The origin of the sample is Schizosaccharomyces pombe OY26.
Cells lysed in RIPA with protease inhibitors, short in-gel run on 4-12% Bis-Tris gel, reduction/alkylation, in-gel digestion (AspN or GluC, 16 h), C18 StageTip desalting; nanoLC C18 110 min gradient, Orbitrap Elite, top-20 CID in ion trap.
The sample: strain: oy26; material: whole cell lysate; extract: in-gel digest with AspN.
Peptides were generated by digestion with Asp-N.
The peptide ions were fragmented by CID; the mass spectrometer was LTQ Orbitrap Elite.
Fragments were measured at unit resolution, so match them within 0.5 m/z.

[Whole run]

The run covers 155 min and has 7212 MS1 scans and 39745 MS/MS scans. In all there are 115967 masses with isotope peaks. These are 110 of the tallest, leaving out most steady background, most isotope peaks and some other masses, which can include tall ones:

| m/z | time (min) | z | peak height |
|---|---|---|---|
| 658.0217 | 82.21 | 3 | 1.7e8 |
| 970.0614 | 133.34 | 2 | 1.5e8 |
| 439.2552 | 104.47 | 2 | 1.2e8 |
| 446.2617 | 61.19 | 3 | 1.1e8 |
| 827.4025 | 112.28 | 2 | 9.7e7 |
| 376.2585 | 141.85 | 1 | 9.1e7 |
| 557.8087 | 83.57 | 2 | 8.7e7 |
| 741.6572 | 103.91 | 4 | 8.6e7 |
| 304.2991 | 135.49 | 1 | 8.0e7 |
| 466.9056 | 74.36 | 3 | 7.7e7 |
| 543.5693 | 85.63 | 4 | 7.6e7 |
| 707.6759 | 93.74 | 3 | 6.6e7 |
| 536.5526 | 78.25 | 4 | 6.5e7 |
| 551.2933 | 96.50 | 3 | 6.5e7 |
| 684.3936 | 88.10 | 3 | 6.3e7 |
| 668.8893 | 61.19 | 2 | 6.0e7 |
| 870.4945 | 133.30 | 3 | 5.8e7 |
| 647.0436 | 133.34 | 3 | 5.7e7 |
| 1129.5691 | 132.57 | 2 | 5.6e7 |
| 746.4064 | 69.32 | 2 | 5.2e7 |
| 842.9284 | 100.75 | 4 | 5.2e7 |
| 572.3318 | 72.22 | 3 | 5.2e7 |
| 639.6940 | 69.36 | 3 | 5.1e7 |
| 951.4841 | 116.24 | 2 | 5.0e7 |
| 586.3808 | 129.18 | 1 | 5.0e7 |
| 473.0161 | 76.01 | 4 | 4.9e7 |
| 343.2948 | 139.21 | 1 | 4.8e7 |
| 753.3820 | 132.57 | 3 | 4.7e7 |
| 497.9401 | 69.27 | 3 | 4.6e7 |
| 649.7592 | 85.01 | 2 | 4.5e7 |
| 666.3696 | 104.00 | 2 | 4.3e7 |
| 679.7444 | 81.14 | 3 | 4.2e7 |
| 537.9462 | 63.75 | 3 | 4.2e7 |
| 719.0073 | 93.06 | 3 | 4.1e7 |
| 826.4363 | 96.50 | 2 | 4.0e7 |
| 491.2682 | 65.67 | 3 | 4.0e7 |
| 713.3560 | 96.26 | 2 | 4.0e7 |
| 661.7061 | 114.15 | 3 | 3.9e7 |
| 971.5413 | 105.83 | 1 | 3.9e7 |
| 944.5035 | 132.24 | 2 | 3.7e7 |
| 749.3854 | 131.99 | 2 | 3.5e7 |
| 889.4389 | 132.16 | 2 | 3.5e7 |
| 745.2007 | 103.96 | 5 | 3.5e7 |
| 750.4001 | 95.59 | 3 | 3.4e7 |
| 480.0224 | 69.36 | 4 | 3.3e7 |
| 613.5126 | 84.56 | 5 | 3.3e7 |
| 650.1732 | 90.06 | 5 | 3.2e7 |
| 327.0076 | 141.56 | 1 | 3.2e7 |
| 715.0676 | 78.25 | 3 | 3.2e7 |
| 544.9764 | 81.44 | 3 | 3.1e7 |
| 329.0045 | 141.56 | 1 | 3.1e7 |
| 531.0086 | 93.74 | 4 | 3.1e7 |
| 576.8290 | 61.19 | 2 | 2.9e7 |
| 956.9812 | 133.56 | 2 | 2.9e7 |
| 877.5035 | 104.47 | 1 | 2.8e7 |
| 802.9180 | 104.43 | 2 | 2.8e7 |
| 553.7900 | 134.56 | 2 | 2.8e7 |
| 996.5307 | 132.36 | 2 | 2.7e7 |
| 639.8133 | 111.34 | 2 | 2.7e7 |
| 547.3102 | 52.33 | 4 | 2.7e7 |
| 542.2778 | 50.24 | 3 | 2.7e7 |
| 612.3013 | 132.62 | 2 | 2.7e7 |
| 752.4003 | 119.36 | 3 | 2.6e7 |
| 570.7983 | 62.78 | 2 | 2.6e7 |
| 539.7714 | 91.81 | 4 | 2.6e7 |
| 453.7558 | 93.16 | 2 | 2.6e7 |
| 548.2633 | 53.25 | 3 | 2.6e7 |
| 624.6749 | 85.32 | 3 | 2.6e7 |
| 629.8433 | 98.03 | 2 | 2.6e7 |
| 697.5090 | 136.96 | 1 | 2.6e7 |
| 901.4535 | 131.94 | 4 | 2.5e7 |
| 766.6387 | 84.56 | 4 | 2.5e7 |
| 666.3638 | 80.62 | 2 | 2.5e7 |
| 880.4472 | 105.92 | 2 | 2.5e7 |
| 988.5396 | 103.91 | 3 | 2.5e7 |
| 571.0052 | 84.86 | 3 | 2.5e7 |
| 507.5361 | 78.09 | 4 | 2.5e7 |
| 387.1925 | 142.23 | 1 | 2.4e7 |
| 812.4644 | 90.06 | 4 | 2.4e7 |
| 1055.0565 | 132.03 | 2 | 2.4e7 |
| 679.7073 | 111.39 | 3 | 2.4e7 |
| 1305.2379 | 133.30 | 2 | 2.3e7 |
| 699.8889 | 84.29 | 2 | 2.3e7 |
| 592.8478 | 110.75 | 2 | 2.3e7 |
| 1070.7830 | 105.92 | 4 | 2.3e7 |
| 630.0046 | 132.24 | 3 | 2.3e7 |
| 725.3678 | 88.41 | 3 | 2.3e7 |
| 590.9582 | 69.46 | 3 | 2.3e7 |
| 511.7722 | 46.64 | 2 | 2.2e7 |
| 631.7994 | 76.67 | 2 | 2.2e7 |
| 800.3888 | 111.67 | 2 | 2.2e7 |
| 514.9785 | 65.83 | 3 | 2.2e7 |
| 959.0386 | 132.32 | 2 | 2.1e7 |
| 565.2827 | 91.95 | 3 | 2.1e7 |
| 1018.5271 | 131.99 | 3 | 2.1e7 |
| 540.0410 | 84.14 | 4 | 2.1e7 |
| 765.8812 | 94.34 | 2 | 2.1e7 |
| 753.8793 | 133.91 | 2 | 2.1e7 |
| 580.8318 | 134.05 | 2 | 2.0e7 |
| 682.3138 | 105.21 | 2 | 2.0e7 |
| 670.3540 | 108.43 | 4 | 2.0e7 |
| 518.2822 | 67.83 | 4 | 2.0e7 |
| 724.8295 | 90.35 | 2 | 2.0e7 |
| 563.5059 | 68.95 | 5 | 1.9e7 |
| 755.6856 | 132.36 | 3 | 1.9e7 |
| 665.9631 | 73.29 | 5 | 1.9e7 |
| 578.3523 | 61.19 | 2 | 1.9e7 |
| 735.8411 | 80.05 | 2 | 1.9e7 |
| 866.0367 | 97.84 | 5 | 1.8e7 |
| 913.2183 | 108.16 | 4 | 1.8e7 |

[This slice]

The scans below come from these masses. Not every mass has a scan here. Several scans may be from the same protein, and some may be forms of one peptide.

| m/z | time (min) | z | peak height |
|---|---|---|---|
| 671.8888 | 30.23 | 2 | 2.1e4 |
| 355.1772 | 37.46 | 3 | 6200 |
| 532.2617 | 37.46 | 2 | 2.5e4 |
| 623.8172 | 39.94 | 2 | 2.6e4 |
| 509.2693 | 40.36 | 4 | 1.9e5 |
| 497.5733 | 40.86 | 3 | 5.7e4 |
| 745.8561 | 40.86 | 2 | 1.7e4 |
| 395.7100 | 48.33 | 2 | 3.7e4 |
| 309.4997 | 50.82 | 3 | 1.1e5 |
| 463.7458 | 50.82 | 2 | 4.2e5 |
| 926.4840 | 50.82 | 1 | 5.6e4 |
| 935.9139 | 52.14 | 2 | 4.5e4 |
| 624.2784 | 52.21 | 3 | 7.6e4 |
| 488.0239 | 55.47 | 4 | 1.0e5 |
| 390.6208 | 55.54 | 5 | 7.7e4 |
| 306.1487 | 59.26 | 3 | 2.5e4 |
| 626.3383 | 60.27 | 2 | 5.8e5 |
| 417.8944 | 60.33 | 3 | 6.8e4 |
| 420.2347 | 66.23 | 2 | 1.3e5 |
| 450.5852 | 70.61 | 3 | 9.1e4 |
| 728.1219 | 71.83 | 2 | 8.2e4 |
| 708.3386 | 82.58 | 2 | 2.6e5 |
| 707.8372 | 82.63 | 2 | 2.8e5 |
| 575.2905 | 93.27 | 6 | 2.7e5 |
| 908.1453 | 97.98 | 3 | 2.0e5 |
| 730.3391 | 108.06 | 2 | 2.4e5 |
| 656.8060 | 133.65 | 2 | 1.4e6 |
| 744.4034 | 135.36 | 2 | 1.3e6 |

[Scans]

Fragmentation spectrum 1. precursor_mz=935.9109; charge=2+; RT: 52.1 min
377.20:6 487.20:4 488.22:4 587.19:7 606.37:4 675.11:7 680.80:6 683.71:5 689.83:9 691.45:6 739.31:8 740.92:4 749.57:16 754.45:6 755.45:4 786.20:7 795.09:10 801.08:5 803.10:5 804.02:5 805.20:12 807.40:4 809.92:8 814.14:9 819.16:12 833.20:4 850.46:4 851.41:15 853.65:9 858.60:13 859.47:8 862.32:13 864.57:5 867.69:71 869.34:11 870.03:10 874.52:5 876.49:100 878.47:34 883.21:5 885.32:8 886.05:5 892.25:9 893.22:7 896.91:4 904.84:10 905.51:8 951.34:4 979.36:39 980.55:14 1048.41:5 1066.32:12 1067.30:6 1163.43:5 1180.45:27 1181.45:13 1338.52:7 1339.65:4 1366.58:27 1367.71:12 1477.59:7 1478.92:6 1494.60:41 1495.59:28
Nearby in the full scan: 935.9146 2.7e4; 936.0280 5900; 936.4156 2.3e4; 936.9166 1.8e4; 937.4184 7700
Possible peptides: {"DEEGRTYQSNWQKET": "confident, 99%"}
Annotation:
y3+	377.20
y4-H2O+	487.20
b5+	587.19
y5+	691.45
y12++	749.57
y6+	805.20
y13++	814.14
b7-H2O+	833.20
b7+	851.41
y14-H2O++	869.34
b14++	876.49
y14++	878.47
y7+	892.25
a8+	951.34
b8+	979.36
b8+ iso1	980.55
b9-H2O+	1048.41
b9+	1066.32
b9+ iso1	1067.30
b10-NH3+	1163.43
b10+	1180.45
b10+ iso1	1181.45
a11+	1338.52
b11+	1366.58
b11+ iso1	1367.71
b12-NH3+	1477.59
b12+	1494.60
b12+ iso1	1495.59

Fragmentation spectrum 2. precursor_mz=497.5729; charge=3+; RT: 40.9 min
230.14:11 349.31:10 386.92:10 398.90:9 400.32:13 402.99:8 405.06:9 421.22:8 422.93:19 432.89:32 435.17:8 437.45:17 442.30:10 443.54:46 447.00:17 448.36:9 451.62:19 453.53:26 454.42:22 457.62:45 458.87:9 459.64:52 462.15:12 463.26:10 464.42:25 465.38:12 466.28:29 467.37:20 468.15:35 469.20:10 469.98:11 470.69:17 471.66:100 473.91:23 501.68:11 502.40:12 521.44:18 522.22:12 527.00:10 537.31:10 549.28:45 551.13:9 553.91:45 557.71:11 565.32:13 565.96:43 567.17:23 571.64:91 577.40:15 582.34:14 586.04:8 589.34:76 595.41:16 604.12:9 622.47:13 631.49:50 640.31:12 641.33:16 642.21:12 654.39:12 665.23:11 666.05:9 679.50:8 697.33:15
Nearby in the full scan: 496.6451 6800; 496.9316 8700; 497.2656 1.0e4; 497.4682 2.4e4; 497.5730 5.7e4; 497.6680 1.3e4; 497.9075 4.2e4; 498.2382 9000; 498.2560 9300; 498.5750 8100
Possible peptides: {"DNMKASFGSSKRY": "confident, 99%"}
Annotation:
b2+	230.14
y6++	349.31
y11+++	421.22
y7++	422.93
y12+++	459.64
y3+ or y8++	466.28
b9++	469.98
y10++	565.96
b11++	577.40
y11++	631.49
y5+	640.31
y6+	697.33

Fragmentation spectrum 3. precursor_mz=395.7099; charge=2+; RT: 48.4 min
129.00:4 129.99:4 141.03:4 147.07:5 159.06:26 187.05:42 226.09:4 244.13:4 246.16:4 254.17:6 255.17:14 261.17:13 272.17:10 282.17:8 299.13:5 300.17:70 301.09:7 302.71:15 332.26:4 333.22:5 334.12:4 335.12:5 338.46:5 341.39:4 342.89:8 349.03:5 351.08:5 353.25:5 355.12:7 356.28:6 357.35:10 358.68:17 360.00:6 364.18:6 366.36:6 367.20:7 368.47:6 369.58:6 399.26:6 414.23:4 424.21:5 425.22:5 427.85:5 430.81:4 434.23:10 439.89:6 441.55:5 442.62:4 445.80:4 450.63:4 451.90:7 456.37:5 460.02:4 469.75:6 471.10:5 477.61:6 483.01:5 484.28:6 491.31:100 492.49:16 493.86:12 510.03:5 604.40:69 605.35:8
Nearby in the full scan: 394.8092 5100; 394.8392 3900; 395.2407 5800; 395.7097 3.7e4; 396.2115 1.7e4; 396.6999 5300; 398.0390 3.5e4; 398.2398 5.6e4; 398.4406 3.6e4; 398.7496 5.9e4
Possible peptides: {"DALVMNK": "confident, 99%"}
Annotation:
y1+	147.07
a2+	159.06
b2+	187.05
y2-NH3+	244.13
y2+	261.17
a3+	272.17
b3-H2O+	282.17
b3+	300.17
y5++	302.71
b4+	399.26
y4+	491.31
y4+ iso1	492.49
y5+	604.40
y5+ iso1	605.35

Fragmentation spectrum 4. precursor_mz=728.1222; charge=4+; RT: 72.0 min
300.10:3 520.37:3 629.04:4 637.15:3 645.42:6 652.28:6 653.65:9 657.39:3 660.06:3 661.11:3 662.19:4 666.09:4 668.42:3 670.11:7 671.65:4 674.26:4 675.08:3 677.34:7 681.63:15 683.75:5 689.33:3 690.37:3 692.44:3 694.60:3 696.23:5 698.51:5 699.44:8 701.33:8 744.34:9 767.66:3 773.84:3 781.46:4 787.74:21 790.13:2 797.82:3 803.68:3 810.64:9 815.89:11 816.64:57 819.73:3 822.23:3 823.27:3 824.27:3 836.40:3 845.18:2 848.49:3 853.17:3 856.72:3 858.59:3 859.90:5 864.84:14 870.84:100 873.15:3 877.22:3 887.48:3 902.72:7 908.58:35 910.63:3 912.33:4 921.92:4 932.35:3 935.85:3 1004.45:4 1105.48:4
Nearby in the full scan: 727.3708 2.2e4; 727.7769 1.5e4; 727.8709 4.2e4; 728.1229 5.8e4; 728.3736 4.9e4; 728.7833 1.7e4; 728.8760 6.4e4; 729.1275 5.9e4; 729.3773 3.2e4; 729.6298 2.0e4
Possible peptides: {"DALYSEEFRSHVQKITGC(cam)GPLSASKK at M+1": "confident, 99%"}
Annotation:
b3+	300.10
y5+	520.37
y20+++	744.34
y15++	787.74
y23-H2O+++ or y23-NH3+++	864.84
y23+++	870.84
y24+++	908.58
y10+	1004.45
y11+	1105.48

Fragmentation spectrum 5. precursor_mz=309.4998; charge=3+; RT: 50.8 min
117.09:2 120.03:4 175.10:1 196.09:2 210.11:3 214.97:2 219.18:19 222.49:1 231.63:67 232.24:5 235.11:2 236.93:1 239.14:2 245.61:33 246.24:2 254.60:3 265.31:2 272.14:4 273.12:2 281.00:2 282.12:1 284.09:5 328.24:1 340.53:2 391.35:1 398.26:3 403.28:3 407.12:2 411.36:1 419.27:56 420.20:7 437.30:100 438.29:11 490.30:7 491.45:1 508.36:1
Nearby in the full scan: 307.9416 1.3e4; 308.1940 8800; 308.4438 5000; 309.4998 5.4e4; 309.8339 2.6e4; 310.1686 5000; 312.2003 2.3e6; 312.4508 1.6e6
Possible peptides: {"DRFAPHAL": "confident, 99%"}
Annotation:
immonium F	120.03
y4++	219.18
b4++	245.61
y5++	254.60
b2+	272.14
b7++	398.26
b3+	419.27
b3+ iso1	420.20
y4+	437.30
y4+ iso1	438.29
b4+	490.30
b4+ iso1	491.45

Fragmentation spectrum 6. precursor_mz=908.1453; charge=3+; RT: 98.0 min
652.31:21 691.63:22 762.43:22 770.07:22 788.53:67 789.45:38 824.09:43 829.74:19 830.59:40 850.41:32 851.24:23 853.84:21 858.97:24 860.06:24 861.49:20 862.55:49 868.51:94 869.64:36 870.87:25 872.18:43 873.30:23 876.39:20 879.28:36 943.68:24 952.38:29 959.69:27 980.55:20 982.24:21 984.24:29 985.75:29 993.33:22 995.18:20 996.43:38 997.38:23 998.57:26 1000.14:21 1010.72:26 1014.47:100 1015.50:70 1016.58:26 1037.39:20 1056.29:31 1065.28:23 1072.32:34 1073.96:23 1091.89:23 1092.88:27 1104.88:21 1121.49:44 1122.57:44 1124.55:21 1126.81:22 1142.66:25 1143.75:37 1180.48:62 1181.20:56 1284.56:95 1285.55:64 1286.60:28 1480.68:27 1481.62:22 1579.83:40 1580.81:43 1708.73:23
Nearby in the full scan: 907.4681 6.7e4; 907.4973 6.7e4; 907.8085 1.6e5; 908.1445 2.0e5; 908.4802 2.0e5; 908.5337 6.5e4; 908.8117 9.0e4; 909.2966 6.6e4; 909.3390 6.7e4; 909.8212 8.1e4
Possible peptides: {"DLELPRFSYYPVVKPEPLSKQDT at M+1": "probable, 90%"}
Annotation:
b11++	691.63
y7+	788.53
y7+ iso1	789.45
y9+	1014.47
y9+ iso1	1015.50
b18++	1072.32
b9+	1121.49
y10-H2O+	1124.55
y10+	1142.66
b20++	1180.48
b10+	1284.56
b10+ iso1	1285.55
b12+	1480.68
b12+ iso1	1481.62
b13+	1579.83
b13+ iso1	1580.81

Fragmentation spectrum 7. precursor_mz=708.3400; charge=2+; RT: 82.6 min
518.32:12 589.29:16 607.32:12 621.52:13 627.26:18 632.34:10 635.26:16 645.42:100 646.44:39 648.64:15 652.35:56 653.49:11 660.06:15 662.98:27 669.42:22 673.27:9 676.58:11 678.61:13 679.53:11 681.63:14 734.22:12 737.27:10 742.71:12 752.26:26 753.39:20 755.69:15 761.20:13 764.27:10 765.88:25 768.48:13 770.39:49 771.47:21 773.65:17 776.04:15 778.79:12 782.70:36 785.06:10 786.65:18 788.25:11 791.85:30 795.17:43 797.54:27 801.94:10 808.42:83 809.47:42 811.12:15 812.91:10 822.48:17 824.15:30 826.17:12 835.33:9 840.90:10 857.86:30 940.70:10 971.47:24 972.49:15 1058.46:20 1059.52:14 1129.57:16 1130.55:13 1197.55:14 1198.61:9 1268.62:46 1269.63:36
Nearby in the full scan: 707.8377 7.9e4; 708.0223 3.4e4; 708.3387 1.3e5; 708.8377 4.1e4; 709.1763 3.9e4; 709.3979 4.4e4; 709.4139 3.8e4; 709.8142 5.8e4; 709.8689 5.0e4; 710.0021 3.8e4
Possible peptides: {"DGIASYYPAKMAQ at M+1": "confident, 99%"}
Annotation:
b6-H2O+	589.29
b6+	607.32
y6+	645.42
y6+ iso1	646.44
b7-H2O+	752.26
b7+	770.39
b7+ iso1	771.47
y7+	808.42
y7+ iso1	809.47
y8+	971.47
y8+ iso1	972.49
y9+	1058.46
y9+ iso1	1059.52
y10+	1129.57
y10+ iso1	1130.55
b11+	1197.55
b11+ iso1	1198.61
b12+	1268.62
b12+ iso1	1269.63

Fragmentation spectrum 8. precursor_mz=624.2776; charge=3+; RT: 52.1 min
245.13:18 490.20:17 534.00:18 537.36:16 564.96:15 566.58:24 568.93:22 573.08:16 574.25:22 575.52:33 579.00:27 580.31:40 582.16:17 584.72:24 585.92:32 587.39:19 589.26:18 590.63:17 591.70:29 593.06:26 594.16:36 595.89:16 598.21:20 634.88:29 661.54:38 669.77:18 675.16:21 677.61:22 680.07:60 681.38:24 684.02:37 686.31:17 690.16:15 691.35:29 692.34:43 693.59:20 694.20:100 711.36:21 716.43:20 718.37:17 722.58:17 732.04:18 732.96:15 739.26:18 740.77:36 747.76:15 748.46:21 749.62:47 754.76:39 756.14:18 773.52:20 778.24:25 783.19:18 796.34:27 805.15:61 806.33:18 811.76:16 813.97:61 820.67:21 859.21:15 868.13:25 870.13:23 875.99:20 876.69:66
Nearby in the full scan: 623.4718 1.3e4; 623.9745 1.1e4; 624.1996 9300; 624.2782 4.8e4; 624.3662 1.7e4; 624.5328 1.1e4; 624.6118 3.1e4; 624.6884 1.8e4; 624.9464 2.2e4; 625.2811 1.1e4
Same neutral mass as scan 1, at another charge and at about the same time. Recurring here: scan 1's b5+, b14++, y5+, y12++ and y13++.
Possible peptides: {"DEEGRTYQSNWQKET": "confident, 99%"}
Annotation:
b2+	245.13
b8++	490.20
b9++	534.00
b5+	587.39
b11++	684.02
y5+	691.35
b12++	747.76
y12++	749.62
y13++	813.97
b14++	876.69

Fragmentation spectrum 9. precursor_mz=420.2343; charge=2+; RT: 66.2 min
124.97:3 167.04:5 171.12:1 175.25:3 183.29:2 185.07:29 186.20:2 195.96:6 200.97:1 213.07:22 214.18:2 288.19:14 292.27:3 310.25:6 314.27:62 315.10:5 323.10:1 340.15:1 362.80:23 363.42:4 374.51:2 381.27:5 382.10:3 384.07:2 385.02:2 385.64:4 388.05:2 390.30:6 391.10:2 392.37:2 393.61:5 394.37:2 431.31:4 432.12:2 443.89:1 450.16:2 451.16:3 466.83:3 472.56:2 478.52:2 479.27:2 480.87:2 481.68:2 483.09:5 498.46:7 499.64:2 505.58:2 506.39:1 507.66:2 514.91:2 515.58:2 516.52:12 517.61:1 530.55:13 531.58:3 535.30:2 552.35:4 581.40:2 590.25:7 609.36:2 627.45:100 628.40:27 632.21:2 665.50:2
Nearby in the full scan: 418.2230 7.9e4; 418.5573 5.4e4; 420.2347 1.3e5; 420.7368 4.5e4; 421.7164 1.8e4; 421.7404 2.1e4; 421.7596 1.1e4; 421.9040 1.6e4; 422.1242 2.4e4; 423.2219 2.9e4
Possible peptides: {"DPPLEIR": "probable, 90%"}
Annotation:
y1+	175.25
a2+	185.07
b2+	213.07
y2+	288.19
b3-H2O+	292.27
b3+	310.25
y5++	314.27
y6++	362.80
y4+	530.55
y4+ iso1	531.58
b5+	552.35
y5+	627.45
y5+ iso1	628.40

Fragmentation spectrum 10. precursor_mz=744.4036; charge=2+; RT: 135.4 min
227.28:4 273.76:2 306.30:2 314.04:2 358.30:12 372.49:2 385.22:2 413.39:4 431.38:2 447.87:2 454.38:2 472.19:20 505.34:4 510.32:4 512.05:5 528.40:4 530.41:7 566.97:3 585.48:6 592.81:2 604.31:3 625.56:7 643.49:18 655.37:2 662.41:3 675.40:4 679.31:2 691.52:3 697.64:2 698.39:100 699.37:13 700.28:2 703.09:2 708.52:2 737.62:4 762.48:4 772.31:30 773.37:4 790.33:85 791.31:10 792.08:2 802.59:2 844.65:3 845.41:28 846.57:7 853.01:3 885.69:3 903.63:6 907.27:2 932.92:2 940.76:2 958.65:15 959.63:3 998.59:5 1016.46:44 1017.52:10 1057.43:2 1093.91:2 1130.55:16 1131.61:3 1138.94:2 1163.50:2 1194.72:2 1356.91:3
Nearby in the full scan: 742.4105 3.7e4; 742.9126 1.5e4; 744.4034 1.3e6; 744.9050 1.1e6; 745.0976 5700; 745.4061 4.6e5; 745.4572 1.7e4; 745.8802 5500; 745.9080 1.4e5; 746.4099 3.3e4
Possible peptides: {"DESVVLFLLNPEL": "confident, 99%"}
Annotation:
b2-H2O+	227.28
y3+	358.30
b4-H2O+	413.39
b4+	431.38
y4+	472.19
b5+	530.41
y5+	585.48
b6+	643.49
y6+	698.39
y6+ iso1	699.37
a7+	762.48
b7-H2O+	772.31
b7-H2O+ iso1	773.37
b7+	790.33
b7+ iso1	791.31
y7+	845.41
y7+ iso1	846.57
b8-H2O+	885.69
b8+	903.63
y8+	958.65
y8+ iso1	959.63
b9-H2O+	998.59
b9+	1016.46
b9+ iso1	1017.52
b10+	1130.55
b10+ iso1	1131.61
b12+	1356.91

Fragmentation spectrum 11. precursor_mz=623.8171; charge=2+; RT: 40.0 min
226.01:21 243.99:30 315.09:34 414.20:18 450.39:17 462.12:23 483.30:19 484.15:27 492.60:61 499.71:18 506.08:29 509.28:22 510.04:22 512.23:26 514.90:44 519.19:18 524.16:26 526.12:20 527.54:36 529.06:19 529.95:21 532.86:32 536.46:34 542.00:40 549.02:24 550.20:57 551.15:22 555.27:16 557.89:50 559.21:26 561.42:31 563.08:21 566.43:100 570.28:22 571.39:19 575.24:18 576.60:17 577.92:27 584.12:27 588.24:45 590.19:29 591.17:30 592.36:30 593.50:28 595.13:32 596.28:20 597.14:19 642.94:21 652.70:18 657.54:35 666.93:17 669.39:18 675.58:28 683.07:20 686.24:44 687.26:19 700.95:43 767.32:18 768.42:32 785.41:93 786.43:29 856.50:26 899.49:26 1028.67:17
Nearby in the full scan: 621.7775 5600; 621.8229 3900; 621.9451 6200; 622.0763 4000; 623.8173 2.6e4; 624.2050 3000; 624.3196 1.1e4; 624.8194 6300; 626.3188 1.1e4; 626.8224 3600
Possible peptides: {"DKKNSLVNEAE": "confident, 99%"}
Annotation:
b2-H2O+	226.01
b2+	243.99
y4+	462.12
b9++	514.90
b10++	550.20
b5-H2O+	555.27
y5+	561.42
y10++	566.43
b6+	686.24
b6+ iso1	687.26
b7-H2O+	767.32
b7+	785.41
b7+ iso1	786.43
b8+	899.49

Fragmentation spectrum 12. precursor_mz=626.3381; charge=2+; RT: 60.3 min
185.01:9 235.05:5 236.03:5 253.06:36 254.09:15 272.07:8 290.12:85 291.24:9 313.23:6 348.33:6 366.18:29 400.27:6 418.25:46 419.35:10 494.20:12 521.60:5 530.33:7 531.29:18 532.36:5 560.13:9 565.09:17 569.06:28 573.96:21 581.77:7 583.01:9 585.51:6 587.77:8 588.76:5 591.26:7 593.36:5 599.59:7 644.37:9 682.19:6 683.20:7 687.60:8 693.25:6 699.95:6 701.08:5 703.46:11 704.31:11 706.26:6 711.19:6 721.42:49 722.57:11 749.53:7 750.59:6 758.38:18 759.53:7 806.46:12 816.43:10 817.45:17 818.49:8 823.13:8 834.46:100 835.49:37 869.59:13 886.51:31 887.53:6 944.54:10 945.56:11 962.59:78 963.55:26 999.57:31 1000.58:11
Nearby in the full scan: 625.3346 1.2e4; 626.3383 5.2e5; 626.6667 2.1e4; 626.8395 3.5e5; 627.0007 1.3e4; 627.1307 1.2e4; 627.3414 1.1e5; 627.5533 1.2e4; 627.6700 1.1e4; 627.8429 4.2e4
Possible peptides: {"DHIQNLLKPSS": "confident, 99%"}
Annotation:
b2-H2O+	235.05
b2-NH3+	236.03
b2+	253.06
y3-H2O+	272.07
y3+	290.12
b3+	366.18
y4-H2O+	400.27
y4+	418.25
y4+ iso1	419.35
b4+	494.20
y5+	531.29
y5+ iso1	532.36
y10++	569.06
b10++	573.96
b5-NH3+	591.26
y6+	644.37
b6-NH3+	704.31
b6+	721.42
b6+ iso1	722.57
y7+	758.38
y7+ iso1	759.53
a7+	806.46
b7-H2O+	816.43
b7-NH3+	817.45
b7-NH3+ iso1	818.49
b7+	834.46
b7+ iso1	835.49
y8+	886.51
y8+ iso1	887.53
b8-H2O+	944.54
b8-NH3+	945.56
b8+	962.59
b8+ iso1	963.55
y9+	999.57
y9+ iso1	1000.58

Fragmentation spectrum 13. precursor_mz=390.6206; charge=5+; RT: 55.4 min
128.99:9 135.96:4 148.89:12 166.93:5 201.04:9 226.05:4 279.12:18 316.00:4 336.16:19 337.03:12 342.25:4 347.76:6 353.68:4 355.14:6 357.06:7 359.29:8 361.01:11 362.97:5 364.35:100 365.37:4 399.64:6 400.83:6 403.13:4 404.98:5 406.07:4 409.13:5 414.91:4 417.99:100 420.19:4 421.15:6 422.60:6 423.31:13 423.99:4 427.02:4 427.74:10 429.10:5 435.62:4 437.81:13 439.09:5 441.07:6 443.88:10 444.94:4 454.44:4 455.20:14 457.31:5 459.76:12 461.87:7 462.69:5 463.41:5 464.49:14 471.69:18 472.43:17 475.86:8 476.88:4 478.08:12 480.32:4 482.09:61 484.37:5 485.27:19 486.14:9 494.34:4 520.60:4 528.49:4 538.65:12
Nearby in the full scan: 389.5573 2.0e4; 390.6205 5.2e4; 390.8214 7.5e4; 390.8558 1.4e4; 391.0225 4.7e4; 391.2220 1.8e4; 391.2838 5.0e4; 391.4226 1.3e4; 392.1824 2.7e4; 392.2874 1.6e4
Possible peptides: {"DKKEQNMLKYLRQVR": "confident, 99%"}
Annotation:
y6++	417.99
b7++	437.81
y7++	482.09
b8-H2O++	485.27
y8++	538.65

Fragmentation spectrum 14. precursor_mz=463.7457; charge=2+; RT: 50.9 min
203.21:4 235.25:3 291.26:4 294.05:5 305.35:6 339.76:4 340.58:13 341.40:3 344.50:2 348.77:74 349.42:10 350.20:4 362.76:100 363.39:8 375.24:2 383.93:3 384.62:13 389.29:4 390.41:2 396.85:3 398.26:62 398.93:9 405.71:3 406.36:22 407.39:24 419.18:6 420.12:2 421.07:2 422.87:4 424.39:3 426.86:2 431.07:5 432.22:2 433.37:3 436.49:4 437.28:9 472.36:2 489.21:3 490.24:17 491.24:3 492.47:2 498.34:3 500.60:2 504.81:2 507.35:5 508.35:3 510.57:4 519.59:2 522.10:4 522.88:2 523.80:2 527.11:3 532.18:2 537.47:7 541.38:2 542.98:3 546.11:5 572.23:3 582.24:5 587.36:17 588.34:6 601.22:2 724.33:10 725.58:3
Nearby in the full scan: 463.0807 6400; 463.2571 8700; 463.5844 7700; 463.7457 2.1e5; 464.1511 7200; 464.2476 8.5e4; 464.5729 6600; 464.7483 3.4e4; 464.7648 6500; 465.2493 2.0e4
The same neutral mass as scan 5, in a different charge state and at about the same time. Recurring here: that scan's b3+, b4+, b7++ and y4+.
Possible peptides: {"DRFAPHAL": "confident, 99%"}
Annotation:
y2+	203.21
b6++	362.76
b7++	398.26
y7++	406.36
b3+	419.18
b3+ iso1	420.12
y4+	437.28
b4+	490.24
b4+ iso1	491.24
b5+	587.36
b5+ iso1	588.34
b6+	724.33

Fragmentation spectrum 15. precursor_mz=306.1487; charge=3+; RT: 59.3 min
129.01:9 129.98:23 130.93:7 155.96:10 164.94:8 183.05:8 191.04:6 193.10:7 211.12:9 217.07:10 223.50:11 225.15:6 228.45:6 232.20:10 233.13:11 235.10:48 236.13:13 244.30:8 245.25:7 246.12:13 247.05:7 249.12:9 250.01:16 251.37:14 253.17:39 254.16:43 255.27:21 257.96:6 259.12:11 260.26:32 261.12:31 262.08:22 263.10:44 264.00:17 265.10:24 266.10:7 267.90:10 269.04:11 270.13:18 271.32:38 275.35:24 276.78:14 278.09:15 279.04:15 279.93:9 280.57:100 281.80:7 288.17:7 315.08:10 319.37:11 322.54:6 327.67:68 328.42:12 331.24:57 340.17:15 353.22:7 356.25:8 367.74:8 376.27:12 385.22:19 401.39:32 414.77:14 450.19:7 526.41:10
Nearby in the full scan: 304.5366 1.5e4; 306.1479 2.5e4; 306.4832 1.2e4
Possible peptides: {"DFKWSPH": "confident, 98%"}
Annotation:
y1+	155.96
a2+ or y2-H2O+	235.10
y2+	253.17
b2+	263.10
y5++	327.67
y3+	340.17
y6++	401.39

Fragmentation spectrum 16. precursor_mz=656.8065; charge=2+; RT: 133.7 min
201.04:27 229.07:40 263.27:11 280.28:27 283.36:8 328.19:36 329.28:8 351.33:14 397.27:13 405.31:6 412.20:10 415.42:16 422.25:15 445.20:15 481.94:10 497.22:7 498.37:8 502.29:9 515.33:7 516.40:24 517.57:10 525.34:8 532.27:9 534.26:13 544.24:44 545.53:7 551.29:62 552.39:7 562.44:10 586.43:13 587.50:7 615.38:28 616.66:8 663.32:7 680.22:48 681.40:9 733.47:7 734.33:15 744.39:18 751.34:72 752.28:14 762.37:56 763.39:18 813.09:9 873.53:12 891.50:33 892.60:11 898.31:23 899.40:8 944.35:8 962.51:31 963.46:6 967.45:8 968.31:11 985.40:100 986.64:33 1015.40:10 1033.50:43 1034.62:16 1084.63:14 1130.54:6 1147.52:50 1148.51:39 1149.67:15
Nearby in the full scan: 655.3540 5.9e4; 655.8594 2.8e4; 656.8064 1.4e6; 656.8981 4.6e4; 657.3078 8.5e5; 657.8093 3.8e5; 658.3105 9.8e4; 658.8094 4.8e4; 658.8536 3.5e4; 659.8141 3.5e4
Possible peptides: {"DLVSFAEEAANF": "confident, 99%"}
Annotation:
a2+	201.04
b2+	229.07
y2+	280.28
b3+	328.19
y3+	351.33
b4-H2O+	397.27
y4-NH3+	405.31
y4+	422.25
a5+ or y5-NH3+	534.26
b5-H2O+	544.24
y5+	551.29
y5+ iso1	552.39
b5+	562.44
b6-H2O+	615.38
y6-NH3+	663.32
y6+	680.22
y6+ iso1	681.40
y7-H2O+	733.47
y7-NH3+	734.33
b7-H2O+	744.39
y7+	751.34
y7+ iso1	752.28
b7+	762.37
b7+ iso1	763.39
b8+	891.50
b8+ iso1	892.60
y8+	898.31
y8+ iso1	899.40
b9-H2O+	944.35
b9+	962.51
b9+ iso1	963.46
y9-H2O+	967.45
y9+	985.40
b10-H2O+	1015.40
b10+	1033.50
b10+ iso1	1034.62
y10+	1084.63
b11-NH3+	1130.54
b11+	1147.52
b11+ iso1	1148.51

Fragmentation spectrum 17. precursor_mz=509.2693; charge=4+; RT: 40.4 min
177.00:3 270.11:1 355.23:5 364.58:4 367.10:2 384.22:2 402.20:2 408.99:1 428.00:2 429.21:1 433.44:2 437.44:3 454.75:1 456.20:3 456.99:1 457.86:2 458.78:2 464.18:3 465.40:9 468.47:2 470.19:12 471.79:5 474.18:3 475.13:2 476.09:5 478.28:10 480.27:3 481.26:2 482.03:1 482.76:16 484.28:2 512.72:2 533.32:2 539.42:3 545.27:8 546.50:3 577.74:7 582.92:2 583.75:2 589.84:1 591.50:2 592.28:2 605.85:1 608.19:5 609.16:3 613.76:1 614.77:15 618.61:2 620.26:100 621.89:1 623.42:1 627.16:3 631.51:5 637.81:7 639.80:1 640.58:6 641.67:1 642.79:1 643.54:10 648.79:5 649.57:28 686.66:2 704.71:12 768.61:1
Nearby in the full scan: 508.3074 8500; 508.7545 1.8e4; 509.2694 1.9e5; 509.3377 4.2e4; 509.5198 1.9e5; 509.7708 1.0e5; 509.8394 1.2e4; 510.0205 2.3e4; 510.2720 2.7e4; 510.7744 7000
Possible peptides: none found

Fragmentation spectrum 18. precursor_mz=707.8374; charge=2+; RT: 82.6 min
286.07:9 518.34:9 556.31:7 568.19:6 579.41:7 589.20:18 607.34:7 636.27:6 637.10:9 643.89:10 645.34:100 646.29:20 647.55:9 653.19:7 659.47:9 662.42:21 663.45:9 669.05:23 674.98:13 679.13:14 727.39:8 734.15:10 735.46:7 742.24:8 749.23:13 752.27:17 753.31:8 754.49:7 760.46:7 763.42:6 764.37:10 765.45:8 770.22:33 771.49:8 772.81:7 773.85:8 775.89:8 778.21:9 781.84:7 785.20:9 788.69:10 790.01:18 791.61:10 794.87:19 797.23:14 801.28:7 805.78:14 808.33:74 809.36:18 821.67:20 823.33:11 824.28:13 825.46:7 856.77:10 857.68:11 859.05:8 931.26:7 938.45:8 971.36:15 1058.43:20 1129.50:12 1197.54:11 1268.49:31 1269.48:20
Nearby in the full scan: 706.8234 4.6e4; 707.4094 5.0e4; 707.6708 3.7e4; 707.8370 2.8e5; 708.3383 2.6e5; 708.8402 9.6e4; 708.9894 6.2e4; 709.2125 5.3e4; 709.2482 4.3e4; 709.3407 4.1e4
Possible peptides: {"DGIASYYPAKMAQ": "confident, 99%"}
Annotation:
b3+	286.07
y10-H2O++	556.31
b6-H2O+	589.20
b6+	607.34
y6+	645.34
y6+ iso1	646.29
a7+	742.24
b7-H2O+	752.27
b7-H2O+ iso1	753.31
b7+	770.22
y7+	808.33
y7+ iso1	809.36
b9+	938.45
y8+	971.36
y9+	1058.43
y10+	1129.50
b11+	1197.54
b12+	1268.49
b12+ iso1	1269.48

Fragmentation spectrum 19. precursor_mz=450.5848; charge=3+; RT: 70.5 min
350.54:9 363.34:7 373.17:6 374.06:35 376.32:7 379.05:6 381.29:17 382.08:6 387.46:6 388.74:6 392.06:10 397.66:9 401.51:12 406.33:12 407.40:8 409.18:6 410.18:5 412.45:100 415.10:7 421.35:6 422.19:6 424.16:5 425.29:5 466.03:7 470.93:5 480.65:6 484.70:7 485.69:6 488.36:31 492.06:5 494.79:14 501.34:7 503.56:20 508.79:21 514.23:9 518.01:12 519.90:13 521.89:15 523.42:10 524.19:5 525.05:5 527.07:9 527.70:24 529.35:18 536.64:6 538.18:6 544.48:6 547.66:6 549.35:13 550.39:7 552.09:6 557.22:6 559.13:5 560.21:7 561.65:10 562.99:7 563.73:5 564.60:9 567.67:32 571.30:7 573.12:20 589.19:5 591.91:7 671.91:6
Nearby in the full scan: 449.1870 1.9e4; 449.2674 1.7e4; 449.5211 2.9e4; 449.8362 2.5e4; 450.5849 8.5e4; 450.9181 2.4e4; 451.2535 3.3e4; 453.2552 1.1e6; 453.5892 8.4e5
Possible peptides: {"DTKEDVLKRVF": "possible, 55%"}
Annotation:
y6++	381.29
b7++	401.51
y10+++	412.45
y3+	421.35
y8++	503.56
y4+	549.35
y9++	567.67
b5+	589.19

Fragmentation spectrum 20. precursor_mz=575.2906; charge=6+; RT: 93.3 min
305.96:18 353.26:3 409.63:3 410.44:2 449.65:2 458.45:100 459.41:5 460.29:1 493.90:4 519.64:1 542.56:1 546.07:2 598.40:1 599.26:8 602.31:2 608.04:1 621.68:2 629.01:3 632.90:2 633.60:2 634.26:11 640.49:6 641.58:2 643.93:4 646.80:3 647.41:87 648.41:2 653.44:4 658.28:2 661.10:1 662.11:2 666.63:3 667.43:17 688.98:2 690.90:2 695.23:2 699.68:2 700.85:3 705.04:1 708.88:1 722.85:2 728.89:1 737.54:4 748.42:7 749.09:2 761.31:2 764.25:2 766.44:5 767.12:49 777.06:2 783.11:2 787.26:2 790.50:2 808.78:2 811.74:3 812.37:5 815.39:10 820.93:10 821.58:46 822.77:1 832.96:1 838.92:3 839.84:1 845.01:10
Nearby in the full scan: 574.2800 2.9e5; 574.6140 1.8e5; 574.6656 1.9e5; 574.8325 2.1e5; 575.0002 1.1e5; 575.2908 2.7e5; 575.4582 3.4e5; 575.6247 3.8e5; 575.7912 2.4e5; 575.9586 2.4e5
Possible peptides: not identified

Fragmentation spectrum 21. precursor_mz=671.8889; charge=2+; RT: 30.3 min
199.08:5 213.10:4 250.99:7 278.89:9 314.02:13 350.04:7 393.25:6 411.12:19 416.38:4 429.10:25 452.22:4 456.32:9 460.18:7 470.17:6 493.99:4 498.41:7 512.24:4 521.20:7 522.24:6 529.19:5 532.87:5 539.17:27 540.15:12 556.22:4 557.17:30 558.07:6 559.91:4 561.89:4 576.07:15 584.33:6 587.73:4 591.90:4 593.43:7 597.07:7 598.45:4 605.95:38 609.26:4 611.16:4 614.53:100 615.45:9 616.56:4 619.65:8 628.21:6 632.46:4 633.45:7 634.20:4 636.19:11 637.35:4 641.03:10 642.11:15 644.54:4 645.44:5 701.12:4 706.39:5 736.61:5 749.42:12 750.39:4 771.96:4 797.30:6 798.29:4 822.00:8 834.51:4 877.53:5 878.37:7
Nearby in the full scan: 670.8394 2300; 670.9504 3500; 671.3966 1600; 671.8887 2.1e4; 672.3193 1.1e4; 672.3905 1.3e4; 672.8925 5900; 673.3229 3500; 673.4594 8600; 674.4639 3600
Possible peptides: {"DYAVKGHRKLR": "probable, 85%"}
Annotation:
b2+	278.89
b3+	350.04
y3+	416.38
y10++	614.53
y6-NH3+	749.42
y6-NH3+ iso1	750.39
y7-NH3+	877.53

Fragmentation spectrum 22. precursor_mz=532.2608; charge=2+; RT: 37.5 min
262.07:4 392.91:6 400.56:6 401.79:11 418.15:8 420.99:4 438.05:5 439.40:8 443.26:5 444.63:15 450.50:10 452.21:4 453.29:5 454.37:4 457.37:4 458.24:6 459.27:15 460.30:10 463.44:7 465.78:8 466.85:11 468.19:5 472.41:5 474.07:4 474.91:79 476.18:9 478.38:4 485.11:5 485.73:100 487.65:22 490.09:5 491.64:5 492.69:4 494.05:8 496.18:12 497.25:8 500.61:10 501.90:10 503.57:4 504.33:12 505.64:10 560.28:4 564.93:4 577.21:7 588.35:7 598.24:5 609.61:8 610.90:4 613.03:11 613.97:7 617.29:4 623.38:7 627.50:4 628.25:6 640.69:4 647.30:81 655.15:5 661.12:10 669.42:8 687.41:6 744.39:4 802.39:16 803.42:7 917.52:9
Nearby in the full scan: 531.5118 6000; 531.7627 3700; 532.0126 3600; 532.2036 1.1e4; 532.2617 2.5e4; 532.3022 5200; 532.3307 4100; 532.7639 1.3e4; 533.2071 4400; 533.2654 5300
Possible peptides: {"DGFRTPKDQ": "probable, 95%"}
Annotation:
y2+	262.07
b7++	401.79
b4-H2O+	458.24
b4-NH3+ or b8++	459.27
y8++	474.91
b4+	476.18
b5-NH3+	560.28
b5+	577.21
y5+	588.35
y6+	744.39
b7+	802.39
b7+ iso1	803.42
b8+	917.52

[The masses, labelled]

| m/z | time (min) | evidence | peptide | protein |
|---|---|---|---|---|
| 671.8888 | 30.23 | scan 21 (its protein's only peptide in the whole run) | DYAVKGHRKLR | SPBC23G7.10c (rests on one peptide) |
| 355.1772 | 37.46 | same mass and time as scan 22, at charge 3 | DGFRTPKDQ | gma12 |
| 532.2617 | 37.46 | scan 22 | DGFRTPKDQ | gma12 |
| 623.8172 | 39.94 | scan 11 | DKKNSLVNEAE | SPBC3D6.13c |
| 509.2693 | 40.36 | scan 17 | unknown | - |
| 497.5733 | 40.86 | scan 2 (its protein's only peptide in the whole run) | DNMKASFGSSKRY | SPAC683.02c (rests on one peptide) |
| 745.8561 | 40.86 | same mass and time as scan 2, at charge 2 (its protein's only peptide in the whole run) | DNMKASFGSSKRY | SPAC683.02c (rests on one peptide) |
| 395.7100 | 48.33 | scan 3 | DALVMNK | gma12 |
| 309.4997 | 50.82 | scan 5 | DRFAPHAL | ofd1 |
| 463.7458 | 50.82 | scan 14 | DRFAPHAL | ofd1 |
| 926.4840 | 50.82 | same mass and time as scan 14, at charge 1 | DRFAPHAL | ofd1 |
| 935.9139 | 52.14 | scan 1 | DEEGRTYQSNWQKET | SPBC3D6.13c |
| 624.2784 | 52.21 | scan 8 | DEEGRTYQSNWQKET | SPBC3D6.13c |
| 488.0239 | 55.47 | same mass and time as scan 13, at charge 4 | DKKEQNMLKYLRQVR | ofd1 |
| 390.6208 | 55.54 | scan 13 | DKKEQNMLKYLRQVR | ofd1 |
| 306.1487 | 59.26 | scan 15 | DFKWSPH | rrt2 |
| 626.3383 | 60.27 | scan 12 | DHIQNLLKPSS | gma12 |
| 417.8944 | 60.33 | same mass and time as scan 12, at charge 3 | DHIQNLLKPSS | gma12 |
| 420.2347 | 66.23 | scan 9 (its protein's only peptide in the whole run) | DPPLEIR | arc2 (rests on one peptide) |
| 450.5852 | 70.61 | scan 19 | DTKEDVLKRVF (uncertain) | rrt2, if the peptide is right |
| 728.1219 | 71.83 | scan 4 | DALYSEEFRSHVQKITGC(cam)GPLSASKK at M+1 | ofd1 |
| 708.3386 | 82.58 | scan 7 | DGIASYYPAKMAQ at M+1 | SPBC3D6.13c |
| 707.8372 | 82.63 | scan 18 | DGIASYYPAKMAQ | SPBC3D6.13c |
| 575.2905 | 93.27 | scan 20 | unknown | - |
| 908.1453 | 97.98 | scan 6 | DLELPRFSYYPVVKPEPLSKQDT at M+1 | ofd1 |
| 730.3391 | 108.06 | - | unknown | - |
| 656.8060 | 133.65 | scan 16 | DLVSFAEEAANF | SPBC3D6.13c |
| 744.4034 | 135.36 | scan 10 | DESVVLFLLNPEL | SPBC3D6.13c |

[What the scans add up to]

- Scans 1, 7, 8, 10, 11, 16 and 18: 5 peptides of Uncharacterized protein C3D6.13c (SPBC3D6.13c, P87178). These scans cover residues 375-386, 460-472, 506-518 and 537-562 of its 726 residues.
- Scans 3, 12 and 22: 3 peptides of Alpha-1,2-galactosyltransferase (gma12, Q09174). These scans cover residues 186-192, 225-233 and 365-375 of its 375 residues.
- Scans 4, 5, 6, 13 and 14: 4 peptides of Prolyl 3,4-dihydroxylase ofd1 (ofd1, Q11120). These scans cover residues 11-18, 86-126 and 259-281 of its 515 residues.